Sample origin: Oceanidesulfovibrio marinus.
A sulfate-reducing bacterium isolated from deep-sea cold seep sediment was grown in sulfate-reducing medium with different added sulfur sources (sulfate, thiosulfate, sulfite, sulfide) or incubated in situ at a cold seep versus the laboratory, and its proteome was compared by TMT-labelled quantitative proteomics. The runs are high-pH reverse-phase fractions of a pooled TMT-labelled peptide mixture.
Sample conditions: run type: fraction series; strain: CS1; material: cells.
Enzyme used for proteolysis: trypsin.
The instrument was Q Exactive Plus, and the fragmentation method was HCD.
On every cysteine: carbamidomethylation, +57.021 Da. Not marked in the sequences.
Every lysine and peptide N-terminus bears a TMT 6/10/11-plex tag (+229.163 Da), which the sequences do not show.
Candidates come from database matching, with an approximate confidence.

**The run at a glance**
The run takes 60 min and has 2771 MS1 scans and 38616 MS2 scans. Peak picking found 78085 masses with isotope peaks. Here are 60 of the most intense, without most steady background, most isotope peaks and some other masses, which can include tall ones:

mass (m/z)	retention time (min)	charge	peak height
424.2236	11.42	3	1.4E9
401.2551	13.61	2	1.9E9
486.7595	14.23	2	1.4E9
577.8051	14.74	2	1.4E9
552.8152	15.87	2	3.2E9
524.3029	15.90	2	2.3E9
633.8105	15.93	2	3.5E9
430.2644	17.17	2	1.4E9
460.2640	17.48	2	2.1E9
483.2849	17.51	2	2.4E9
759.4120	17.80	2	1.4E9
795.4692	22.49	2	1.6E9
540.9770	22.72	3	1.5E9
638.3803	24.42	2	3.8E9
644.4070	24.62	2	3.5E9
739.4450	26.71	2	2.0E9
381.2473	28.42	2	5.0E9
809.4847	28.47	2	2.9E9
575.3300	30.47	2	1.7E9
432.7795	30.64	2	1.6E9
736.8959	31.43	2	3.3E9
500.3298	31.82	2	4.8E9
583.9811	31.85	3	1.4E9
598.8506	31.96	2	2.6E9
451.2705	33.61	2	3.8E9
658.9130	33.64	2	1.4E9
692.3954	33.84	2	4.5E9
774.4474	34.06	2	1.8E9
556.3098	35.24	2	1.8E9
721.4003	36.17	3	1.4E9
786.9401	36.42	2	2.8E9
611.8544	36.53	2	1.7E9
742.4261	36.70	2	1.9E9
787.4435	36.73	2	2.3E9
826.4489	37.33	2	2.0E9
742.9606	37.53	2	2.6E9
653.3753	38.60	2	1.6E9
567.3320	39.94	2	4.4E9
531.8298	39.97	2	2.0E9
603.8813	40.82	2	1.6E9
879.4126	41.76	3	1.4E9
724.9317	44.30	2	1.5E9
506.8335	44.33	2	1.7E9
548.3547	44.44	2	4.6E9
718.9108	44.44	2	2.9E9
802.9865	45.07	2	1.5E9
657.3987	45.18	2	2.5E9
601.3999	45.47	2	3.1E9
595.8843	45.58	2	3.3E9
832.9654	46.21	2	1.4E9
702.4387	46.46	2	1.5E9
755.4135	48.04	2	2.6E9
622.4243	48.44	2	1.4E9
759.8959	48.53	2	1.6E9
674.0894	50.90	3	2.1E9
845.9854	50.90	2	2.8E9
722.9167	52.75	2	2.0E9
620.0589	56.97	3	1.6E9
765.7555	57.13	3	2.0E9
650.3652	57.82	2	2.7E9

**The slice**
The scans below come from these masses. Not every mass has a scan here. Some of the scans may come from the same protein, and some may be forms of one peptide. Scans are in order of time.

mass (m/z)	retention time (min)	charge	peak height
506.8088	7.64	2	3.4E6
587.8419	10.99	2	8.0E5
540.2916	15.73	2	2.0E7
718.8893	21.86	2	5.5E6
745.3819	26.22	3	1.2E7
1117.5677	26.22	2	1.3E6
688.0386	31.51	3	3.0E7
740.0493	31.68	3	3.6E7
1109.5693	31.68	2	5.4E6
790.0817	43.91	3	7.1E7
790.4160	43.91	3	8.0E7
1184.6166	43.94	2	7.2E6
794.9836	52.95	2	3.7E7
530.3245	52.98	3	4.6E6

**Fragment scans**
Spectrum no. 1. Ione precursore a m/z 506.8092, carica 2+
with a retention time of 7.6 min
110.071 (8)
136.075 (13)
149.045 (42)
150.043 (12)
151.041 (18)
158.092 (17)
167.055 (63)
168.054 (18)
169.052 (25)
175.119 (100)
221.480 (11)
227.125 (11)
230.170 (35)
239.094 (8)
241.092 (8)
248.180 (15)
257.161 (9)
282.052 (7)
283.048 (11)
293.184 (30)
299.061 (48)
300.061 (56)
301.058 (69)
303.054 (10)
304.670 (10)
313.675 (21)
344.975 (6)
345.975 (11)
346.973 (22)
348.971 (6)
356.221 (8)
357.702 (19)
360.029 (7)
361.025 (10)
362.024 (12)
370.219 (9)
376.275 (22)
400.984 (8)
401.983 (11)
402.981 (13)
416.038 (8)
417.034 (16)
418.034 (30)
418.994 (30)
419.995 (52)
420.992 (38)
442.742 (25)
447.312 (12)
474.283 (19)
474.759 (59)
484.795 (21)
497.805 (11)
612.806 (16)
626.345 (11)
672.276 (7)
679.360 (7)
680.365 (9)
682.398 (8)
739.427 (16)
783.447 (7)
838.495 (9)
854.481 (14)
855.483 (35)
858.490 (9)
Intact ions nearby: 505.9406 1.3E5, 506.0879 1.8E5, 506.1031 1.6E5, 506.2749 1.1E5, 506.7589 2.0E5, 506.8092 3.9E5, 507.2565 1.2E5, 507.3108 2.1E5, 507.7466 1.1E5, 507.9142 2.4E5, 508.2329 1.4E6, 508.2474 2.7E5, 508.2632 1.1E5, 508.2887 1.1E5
Ranking:
1. TGHTIVR [90%]
Protein: ABC transporter ATP-binding protein (DQK91_08405, A0A6P1ZKI8)
Fragment assignments: imm. H (110.07), y1-NH3 (158.09), y1 (175.12), whole tag (230.17), y2-NH3 (257.16), b4-H2O^2 (304.67), b4^2 (313.68), b5^2 (370.22), precursor-H2O^2 (497.81), b4 (626.35), y6 (682.40), b5 (739.43), b6 (838.50)

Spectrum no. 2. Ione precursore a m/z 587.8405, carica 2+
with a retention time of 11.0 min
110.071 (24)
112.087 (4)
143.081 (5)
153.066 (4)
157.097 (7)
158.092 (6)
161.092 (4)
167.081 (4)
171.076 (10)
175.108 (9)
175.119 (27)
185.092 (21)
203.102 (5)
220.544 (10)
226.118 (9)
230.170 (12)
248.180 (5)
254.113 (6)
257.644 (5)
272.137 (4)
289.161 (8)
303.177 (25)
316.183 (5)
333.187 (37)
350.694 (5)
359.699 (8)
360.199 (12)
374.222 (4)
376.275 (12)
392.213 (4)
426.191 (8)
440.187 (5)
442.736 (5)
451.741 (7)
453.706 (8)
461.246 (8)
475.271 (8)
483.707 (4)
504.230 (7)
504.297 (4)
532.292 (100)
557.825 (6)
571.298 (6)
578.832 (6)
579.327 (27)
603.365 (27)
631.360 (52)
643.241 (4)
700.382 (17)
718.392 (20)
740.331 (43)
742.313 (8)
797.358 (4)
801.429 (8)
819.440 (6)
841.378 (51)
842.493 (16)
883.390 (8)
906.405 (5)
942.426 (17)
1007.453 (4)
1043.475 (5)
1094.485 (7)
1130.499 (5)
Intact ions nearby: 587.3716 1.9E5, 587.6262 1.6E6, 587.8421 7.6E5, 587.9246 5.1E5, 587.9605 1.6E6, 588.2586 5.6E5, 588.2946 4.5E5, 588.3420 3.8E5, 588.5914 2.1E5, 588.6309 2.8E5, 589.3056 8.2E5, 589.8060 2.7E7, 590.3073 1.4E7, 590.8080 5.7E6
Ranking: no peptide assigned

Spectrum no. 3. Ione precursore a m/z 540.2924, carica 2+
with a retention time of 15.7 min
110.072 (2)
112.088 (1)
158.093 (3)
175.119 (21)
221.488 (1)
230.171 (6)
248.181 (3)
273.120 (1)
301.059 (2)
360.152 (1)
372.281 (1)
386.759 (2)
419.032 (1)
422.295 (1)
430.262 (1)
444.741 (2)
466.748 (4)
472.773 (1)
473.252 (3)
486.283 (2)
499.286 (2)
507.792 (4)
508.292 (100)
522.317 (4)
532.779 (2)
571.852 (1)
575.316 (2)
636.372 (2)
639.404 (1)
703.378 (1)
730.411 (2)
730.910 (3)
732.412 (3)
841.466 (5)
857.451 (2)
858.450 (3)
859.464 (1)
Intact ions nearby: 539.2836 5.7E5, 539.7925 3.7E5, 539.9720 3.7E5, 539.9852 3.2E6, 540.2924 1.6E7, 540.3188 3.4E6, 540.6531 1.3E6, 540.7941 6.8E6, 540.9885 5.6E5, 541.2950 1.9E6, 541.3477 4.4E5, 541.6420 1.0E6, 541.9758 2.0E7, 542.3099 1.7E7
Ranking:
1. M[Oxidation]LNVSDR [55%]
Protein: ABC transporter ATP-binding protein (DQK91_08405, A0A6P1ZKI8), if the peptide is right
Fragment assignments: imm. R-NH3 (112.09), y1-NH3 (158.09), y1 (175.12), whole tag (230.17), y2-NH3 (273.12), y3-NH3 (360.15), precursor-CH4SO^2 (508.29), b4-CH4SO (639.40), y6 (703.38), b6-CH4SO (841.47)

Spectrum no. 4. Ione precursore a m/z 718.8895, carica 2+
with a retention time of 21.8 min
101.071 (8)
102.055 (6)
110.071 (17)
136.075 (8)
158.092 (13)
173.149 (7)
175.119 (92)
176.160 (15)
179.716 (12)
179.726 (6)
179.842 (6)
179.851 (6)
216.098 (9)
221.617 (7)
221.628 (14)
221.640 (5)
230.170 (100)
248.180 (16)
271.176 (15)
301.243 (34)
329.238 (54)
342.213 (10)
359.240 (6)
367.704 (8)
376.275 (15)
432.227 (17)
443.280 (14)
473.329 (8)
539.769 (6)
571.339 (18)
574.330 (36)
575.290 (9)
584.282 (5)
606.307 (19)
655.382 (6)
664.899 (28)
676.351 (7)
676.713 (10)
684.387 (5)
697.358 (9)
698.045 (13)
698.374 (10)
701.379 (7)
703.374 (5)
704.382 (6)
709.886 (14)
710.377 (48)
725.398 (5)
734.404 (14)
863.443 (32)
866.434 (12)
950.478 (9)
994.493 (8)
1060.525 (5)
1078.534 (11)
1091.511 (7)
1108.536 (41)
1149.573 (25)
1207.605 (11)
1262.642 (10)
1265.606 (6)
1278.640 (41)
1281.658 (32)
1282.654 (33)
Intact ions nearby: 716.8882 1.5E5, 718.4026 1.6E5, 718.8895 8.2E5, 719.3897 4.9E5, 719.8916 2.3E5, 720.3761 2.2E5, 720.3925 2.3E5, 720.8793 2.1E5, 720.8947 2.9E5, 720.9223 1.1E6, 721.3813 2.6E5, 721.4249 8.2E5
Ranking:
1. VNQYESQALR [99%]
Protein: MiaB/RimO family radical SAM methylthiotransferase (E8L03_19075, A0ABX6NKZ7)
Fragment assignments: imm. Q (101.07), imm. E (102.06), imm. Y (136.08), y1-NH3 (158.09), y1 (175.12), int. SQ (216.10), whole tag (230.17), y2-NH3 (271.18), a1 (301.24), b1 (329.24), y3-NH3 (342.21), y3 (359.24), b2 (443.28), b3 (571.34), y5 (574.33), y6 (703.37), precursor-H2O^2 (709.89), precursor-NH3^2 (710.38), b4 (734.40), b5 (863.44), y7 (866.43), b6 (950.48), y8 (994.49), b7-H2O (1060.53), b7 (1078.53), y9-NH3 (1091.51), y9 (1108.54), b8 (1149.57)

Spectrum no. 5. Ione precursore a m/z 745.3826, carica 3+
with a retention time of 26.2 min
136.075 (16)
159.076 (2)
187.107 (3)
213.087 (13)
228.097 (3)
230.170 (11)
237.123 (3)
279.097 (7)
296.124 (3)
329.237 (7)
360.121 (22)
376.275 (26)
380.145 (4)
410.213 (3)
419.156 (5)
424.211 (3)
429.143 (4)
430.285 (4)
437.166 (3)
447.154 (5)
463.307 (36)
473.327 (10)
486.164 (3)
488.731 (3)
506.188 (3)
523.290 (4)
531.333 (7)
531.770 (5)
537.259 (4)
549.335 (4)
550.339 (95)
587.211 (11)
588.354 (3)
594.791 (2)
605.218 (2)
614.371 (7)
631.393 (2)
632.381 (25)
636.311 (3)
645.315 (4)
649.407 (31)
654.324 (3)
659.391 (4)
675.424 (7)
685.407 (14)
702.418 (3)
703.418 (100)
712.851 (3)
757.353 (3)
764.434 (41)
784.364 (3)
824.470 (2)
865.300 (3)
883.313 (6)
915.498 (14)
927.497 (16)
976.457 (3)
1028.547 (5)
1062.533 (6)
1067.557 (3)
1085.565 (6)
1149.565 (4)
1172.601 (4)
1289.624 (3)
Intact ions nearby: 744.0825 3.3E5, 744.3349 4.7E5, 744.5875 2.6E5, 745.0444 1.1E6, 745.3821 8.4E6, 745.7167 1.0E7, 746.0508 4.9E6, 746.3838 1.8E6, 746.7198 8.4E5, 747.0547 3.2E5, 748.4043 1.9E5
Ranking:
1. VTTTAPDM[Oxidation]SGTYDVSSK [99%]
Protein: AsmA domain-containing protein (DQK91_20560, A0A6P1ZA63)
Fragment assignments: imm. Y (136.08), int. GT (159.08), int. VS (187.11), int. PD (213.09), whole tag (230.17), int. YD (279.10), b1 (329.24), int. PDM[Oxidation] (360.12), y1 (376.28), int. TYD (380.15), b2 (430.29), int. GTYD (437.17), int. PDM[Oxidation]S (447.15), y2 (463.31), b3 (531.33), y3 (550.34), b4-H2O (614.37), y4-H2O (631.39), b4 (632.38), y4 (649.41), a5 (675.42), b5-H2O (685.41), b5 (703.42), y12-H2O^2 (757.35), y5 (764.43), b7 (915.50), y6 (927.50), y7 (1028.55), b8 (1062.53), y8-H2O (1067.56), y8 (1085.57), b9 (1149.57), y9 (1172.60), b11-H2O (1289.62)

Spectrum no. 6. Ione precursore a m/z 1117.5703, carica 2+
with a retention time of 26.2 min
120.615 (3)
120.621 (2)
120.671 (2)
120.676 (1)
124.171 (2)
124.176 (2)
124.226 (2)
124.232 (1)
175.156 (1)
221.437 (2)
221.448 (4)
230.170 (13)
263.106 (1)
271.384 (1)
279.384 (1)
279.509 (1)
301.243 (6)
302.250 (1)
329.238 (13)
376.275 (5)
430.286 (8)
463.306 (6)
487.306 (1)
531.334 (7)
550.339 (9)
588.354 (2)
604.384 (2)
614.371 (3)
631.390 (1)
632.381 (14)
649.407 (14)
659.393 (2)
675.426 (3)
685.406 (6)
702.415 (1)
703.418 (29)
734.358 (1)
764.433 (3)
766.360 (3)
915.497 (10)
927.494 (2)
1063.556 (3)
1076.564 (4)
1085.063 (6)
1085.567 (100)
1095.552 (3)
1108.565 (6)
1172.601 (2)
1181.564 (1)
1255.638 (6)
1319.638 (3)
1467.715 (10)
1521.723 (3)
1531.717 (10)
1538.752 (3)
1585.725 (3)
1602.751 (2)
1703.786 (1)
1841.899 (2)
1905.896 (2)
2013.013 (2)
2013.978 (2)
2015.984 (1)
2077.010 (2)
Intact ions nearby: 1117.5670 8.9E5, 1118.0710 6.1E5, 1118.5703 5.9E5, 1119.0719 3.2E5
Same neutral mass as scan 5, at another charge and at about the same time. Recurring here: that scan's y1, y2, y3, y4, y5, y6, y8 and y9.
Ranking:
1. VTTTAPDM[Oxidation]SGTYDVSSK [99%]
Protein: AsmA domain-containing protein (DQK91_20560, A0A6P1ZA63)
Fragment assignments: whole tag (230.17), a1 (301.24), b1 (329.24), y1 (376.28), b2 (430.29), y2 (463.31), b3 (531.33), y3 (550.34), a4 (604.38), b4-H2O (614.37), b4 (632.38), y4 (649.41), a5 (675.43), b5-H2O (685.41), b5 (703.42), y12-CH4SO^2 (734.36), y5 (764.43), y12^2 (766.36), b7 (915.50), y6 (927.49), y8 (1085.57), precursor-H2O^2 (1108.57), y9 (1172.60), y10-CH4SO (1255.64), y10 (1319.64), y12-CH4SO (1467.72), b13-CH4SO (1521.72), y12 (1531.72), y13-CH4SO (1538.75), b13 (1585.73), y13 (1602.75), y14 (1703.79), y16-CH4SO (1841.90), y16 (1905.90)

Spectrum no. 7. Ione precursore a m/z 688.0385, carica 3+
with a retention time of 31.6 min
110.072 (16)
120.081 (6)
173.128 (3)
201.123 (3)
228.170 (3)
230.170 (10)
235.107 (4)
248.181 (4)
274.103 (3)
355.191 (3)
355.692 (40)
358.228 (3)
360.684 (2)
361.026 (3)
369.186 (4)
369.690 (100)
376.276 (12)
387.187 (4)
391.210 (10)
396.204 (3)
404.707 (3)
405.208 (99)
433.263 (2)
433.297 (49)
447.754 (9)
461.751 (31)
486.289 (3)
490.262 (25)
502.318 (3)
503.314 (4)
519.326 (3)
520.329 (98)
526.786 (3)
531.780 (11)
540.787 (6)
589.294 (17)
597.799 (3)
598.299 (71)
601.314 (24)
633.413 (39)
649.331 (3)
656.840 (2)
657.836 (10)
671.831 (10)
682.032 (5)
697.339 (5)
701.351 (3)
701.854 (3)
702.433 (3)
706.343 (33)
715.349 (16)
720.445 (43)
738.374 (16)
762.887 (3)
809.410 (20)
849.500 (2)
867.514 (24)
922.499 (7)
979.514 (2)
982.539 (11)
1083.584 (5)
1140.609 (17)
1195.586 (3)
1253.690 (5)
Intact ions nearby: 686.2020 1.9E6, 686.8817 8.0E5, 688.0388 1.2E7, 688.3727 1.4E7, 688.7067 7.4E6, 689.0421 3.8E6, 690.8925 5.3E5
Ranking:
1. QQDHALGTDFSLSGK [99%]
Protein: AsmA domain-containing protein (DQK91_20560, A0A6P1ZA63)
Fragment assignments: imm. H (110.07), imm. F (120.08), int. SL-CO (173.13), int. SL (201.12), whole tag (230.17), int. FS (235.11), int. GTD (274.10), b1 (358.23), b4-H2O^2 (360.68), b4^2 (369.69), y1 (376.28), int. LGTD (387.19), b5-H2O^2 (396.20), b5^2 (405.21), y2 (433.30), b6^2 (461.75), b2 (486.29), b7^2 (490.26), y3-H2O (502.32), y3 (520.33), b8-H2O^2 (531.78), b8^2 (540.79), b9-H2O^2 (589.29), b9^2 (598.30), b3 (601.31), y4 (633.41), b10^2 (671.83), precursor-H2O^3 (682.03), y5-H2O (702.43), b11-H2O^2 (706.34), b11^2 (715.35), y5 (720.45), b4 (738.37), b12-H2O^2 (762.89), b5 (809.41), y6-H2O (849.50), y6 (867.51), b6 (922.50), b7 (979.51), y7 (982.54), y8 (1083.58), y9 (1140.61), b9 (1195.59), y10 (1253.69)

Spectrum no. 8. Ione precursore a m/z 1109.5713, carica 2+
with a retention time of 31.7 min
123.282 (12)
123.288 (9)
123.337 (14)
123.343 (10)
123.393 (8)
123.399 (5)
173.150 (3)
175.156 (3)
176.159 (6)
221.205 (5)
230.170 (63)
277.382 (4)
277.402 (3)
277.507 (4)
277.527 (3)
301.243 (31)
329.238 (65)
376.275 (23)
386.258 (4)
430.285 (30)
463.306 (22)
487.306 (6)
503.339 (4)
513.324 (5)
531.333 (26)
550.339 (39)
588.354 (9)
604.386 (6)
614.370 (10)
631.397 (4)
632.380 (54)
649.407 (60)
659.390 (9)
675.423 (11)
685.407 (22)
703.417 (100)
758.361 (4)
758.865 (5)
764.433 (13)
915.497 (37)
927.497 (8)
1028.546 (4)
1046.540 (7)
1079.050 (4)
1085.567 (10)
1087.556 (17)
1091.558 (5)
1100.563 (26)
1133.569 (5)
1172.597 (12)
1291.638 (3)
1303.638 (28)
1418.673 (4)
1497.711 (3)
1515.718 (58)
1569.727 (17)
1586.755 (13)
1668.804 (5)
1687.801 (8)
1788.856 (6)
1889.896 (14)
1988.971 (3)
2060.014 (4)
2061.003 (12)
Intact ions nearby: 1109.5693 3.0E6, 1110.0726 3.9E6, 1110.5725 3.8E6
Against scan 5, this peptide measures about 16.00 Da lighter. The peaks in common include scan 5's y2, y3, y4, y5, y6, y7, y8 and y9. Moved by the same mass: that scan's b8 to 1046.54, b9 to 1133.57.
Ranking:
1. VTTTAPDMSGTYDVSSK [99%]
Protein: AsmA domain-containing protein (DQK91_20560, A0A6P1ZA63)
Fragment assignments: whole tag (230.17), a1 (301.24), b1 (329.24), y1 (376.28), b2 (430.29), y2 (463.31), a3 (503.34), b3-H2O (513.32), b3 (531.33), y3 (550.34), a4 (604.39), b4-H2O (614.37), y4-H2O (631.40), b4 (632.38), y4 (649.41), a5 (675.42), b5-H2O (685.41), b5 (703.42), y12^2 (758.36), y12^2 13C (758.87), y5 (764.43), b7 (915.50), y6 (927.50), y7 (1028.55), b8 (1046.54), y8 (1085.57), precursor-H2O^2 (1100.56), b9 (1133.57), y9 (1172.60), b11 (1291.64), y10 (1303.64), y11 (1418.67), y12-H2O (1497.71), y12 (1515.72), b13 (1569.73), y13 (1586.76), b14 (1668.80), y14 (1687.80), y15 (1788.86), y16 (1889.90)

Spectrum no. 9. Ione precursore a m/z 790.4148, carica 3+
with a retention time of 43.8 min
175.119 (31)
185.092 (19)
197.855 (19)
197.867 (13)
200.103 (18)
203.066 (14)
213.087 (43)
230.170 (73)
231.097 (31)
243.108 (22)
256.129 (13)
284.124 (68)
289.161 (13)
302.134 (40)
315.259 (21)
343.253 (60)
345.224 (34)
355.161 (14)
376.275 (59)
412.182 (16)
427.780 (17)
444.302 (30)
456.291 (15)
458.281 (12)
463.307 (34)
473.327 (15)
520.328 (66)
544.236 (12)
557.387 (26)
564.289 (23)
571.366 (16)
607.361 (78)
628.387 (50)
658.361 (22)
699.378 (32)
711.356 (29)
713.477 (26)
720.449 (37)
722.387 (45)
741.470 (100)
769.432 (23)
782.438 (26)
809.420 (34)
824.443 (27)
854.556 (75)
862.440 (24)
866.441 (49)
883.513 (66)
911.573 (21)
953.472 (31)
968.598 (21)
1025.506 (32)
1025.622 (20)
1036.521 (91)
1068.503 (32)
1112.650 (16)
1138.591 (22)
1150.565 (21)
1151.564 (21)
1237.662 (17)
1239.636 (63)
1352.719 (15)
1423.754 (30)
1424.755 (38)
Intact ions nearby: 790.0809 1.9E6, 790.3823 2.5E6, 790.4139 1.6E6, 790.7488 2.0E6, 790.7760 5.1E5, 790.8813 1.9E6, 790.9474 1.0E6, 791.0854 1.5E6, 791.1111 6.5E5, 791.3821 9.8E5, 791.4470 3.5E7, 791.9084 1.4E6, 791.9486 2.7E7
Ranking:
1. VLEGILGGGSSTDSGSDSGSK selected as M+1 [98%]
Protein: AsmA domain-containing protein (DQK91_20560, A0A6P1ZA63)
Fragment assignments: whole tag (230.17), y1 (376.28), y2 (463.31), y3 (520.33), b3 (571.37), y4 (607.36), b4 (628.39), a5 (713.48), y5 (722.39), b5 (741.47), y6 (809.42), b6 (854.56), y7 (866.44), b7 (911.57), y8 (953.47), b8 (968.60), b9 (1025.62), y9 (1068.50), b10 (1112.65)

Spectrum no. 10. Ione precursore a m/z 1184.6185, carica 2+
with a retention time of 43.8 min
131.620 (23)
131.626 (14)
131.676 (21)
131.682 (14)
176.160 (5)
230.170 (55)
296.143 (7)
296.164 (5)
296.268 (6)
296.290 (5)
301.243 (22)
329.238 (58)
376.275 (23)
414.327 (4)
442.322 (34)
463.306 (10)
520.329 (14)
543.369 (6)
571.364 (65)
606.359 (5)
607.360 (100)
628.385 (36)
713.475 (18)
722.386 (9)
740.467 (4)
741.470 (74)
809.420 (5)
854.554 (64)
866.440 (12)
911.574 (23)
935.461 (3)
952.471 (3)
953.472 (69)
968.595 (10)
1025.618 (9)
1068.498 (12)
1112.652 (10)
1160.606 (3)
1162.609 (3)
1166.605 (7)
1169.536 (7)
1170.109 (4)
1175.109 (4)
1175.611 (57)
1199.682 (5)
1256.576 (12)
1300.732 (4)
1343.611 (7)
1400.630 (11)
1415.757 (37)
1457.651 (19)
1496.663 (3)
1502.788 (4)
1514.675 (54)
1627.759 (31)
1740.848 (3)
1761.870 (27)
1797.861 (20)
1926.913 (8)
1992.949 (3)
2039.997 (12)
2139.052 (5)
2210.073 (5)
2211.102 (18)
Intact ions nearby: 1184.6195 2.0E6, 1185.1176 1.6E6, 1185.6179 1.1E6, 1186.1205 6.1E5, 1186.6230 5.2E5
Ranking:
1. VLEGILGGGSSTDSGSDSGSK [99%]
Protein: AsmA domain-containing protein (DQK91_20560, A0A6P1ZA63)
Fragment assignments: whole tag (230.17), a1 (301.24), b1 (329.24), y1 (376.28), a2 (414.33), b2 (442.32), y2 (463.31), y3 (520.33), a3 (543.37), b3 (571.36), y4 (607.36), b4 (628.39), a5 (713.48), y5 (722.39), b5 (741.47), y6 (809.42), b6 (854.55), y7 (866.44), b7 (911.57), y8-H2O (935.46), y8 (953.47), b8 (968.60), b9 (1025.62), y9 (1068.50), b10 (1112.65), y10 (1169.54), precursor-H2O^2 (1175.61), b11 (1199.68), y11 (1256.58), b12 (1300.73), y12 (1343.61), y13 (1400.63), b13 (1415.76), y14 (1457.65), y15-H2O (1496.66), b14 (1502.79), y15 (1514.68), y16 (1627.76), y17 (1740.85), b17 (1761.87), y18 (1797.86), y19 (1926.91), b20 (1992.95), y20 (2040.00)

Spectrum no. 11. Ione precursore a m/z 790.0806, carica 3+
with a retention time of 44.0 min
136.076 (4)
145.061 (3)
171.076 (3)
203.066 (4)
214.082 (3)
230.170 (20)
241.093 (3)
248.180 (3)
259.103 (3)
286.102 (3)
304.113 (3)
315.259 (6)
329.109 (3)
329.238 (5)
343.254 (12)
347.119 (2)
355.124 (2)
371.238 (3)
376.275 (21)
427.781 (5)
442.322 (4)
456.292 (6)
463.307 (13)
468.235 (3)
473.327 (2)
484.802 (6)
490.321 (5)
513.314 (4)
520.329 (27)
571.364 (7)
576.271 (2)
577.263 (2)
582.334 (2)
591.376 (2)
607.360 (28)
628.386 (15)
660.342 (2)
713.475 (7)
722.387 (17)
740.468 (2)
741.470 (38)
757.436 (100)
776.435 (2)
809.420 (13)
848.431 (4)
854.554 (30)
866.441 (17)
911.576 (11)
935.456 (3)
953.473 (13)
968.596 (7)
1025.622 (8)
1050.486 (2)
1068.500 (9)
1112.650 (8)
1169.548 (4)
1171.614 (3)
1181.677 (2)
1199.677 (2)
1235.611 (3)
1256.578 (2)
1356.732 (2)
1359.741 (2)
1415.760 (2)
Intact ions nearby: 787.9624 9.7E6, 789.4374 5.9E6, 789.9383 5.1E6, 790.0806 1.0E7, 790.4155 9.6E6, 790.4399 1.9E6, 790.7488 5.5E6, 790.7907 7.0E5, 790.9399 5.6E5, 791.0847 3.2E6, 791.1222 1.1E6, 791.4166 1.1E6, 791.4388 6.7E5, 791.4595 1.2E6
Same neutral mass as scan 10, in a different charge state and at about the same time. Recurring here: that scan's y4, y5, y6, y7, y8, y9, y10 and y11.
Ranking:
1. VLEGILGGGSSTDSGSDSGSK [99%]
Protein: AsmA domain-containing protein (DQK91_20560, A0A6P1ZA63)
Fragment assignments: int. GS (145.06), int. DS (203.07), whole tag (230.17), int. GGGS (259.10), int. STD-H2O (286.10), int. STD (304.11), b1 (329.24), int. DSGS (347.12), y1 (376.28), b2 (442.32), y2 (463.31), y8-H2O^2 (468.24), y3 (520.33), b3 (571.36), y10-H2O^2 (576.27), y4 (607.36), b4 (628.39), a5 (713.48), y5 (722.39), b5 (741.47), y6 (809.42), y7-H2O (848.43), b6 (854.55), y7 (866.44), b7 (911.58), y8-H2O (935.46), y8 (953.47), b8 (968.60), b9 (1025.62), y9-H2O (1050.49), y9 (1068.50), b10 (1112.65), y10 (1169.55), b11-H2O (1181.68), b11 (1199.68), y11 (1256.58), b13 (1415.76)

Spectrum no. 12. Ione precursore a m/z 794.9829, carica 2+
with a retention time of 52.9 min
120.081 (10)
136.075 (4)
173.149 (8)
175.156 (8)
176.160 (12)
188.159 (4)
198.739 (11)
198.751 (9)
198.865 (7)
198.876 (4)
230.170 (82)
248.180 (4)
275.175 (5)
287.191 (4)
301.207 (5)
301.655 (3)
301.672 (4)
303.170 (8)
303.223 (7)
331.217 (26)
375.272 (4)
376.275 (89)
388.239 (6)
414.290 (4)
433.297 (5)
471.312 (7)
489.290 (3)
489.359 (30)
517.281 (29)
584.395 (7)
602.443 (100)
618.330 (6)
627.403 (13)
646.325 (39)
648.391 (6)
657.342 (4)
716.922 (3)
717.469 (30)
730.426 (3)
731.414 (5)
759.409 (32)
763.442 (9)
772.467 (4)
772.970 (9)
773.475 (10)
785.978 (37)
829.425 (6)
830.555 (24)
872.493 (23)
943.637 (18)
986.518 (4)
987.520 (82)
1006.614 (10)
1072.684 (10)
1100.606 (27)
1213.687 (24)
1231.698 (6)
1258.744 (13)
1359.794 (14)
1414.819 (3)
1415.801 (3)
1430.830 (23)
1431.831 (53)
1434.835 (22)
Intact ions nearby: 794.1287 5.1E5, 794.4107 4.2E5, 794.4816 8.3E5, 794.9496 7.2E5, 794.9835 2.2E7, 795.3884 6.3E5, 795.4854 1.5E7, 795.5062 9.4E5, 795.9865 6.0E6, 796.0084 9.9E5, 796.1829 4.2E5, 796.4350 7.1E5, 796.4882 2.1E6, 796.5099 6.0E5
Ranking:
1. TGEEIIDLLK [99%]
Protein: ABC transporter ATP-binding protein (DQK91_08405, A0A6P1ZKI8)
Fragment assignments: whole tag (230.17), a1 (303.22), b1 (331.22), y1 (376.28), b2 (388.24), a3 (489.29), y2 (489.36), b3 (517.28), y3 (602.44), a4 (618.33), b4 (646.33), y4 (717.47), a5 (731.41), b5 (759.41), precursor-H2O^2 (785.98), y5 (830.56), b6 (872.49), y6 (943.64), b7 (987.52), y7 (1072.68), b8 (1100.61), b9 (1213.69), y9 (1258.74)

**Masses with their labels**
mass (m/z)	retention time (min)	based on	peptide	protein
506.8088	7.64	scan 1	TGHTIVR	ABC transporter ATP-binding protein (A0A6P1ZKI8)
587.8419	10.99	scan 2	unassigned	-
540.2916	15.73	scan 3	M[Oxidation]LNVSDR (uncertain)	ABC transporter ATP-binding protein (A0A6P1ZKI8), if the peptide is right
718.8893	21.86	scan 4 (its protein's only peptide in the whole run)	VNQYESQALR	MiaB/RimO family radical SAM methylthiotransferase (A0ABX6NKZ7) (rests on one peptide)
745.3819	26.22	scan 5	VTTTAPDM[Oxidation]SGTYDVSSK	AsmA domain-containing protein (A0A6P1ZA63)
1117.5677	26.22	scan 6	VTTTAPDM[Oxidation]SGTYDVSSK	AsmA domain-containing protein (A0A6P1ZA63)
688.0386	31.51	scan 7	QQDHALGTDFSLSGK	AsmA domain-containing protein (A0A6P1ZA63)
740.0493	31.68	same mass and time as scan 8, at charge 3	VTTTAPDMSGTYDVSSK	AsmA domain-containing protein (A0A6P1ZA63)
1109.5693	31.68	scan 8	VTTTAPDMSGTYDVSSK	AsmA domain-containing protein (A0A6P1ZA63)
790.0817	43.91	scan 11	VLEGILGGGSSTDSGSDSGSK	AsmA domain-containing protein (A0A6P1ZA63)
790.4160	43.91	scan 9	VLEGILGGGSSTDSGSDSGSK selected as M+1	AsmA domain-containing protein (A0A6P1ZA63)
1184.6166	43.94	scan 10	VLEGILGGGSSTDSGSDSGSK	AsmA domain-containing protein (A0A6P1ZA63)
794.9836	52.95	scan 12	TGEEIIDLLK	ABC transporter ATP-binding protein (A0A6P1ZKI8)
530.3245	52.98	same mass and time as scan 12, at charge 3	TGEEIIDLLK	ABC transporter ATP-binding protein (A0A6P1ZKI8)

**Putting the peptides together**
- Scans 1 and 12: 2 peptides of ABC transporter ATP-binding protein (DQK91_08405, A0A6P1ZKI8). These scans cover residues 5-11 and 184-193 of its 275 residues. Scan 3 may belong here too.
- Scans 5, 6, 7, 8, 9, 10 and 11: 3 peptides of AsmA domain-containing protein (DQK91_20560, A0A6P1ZA63). These scans cover residues 201-232 and 701-721 of its 744 residues.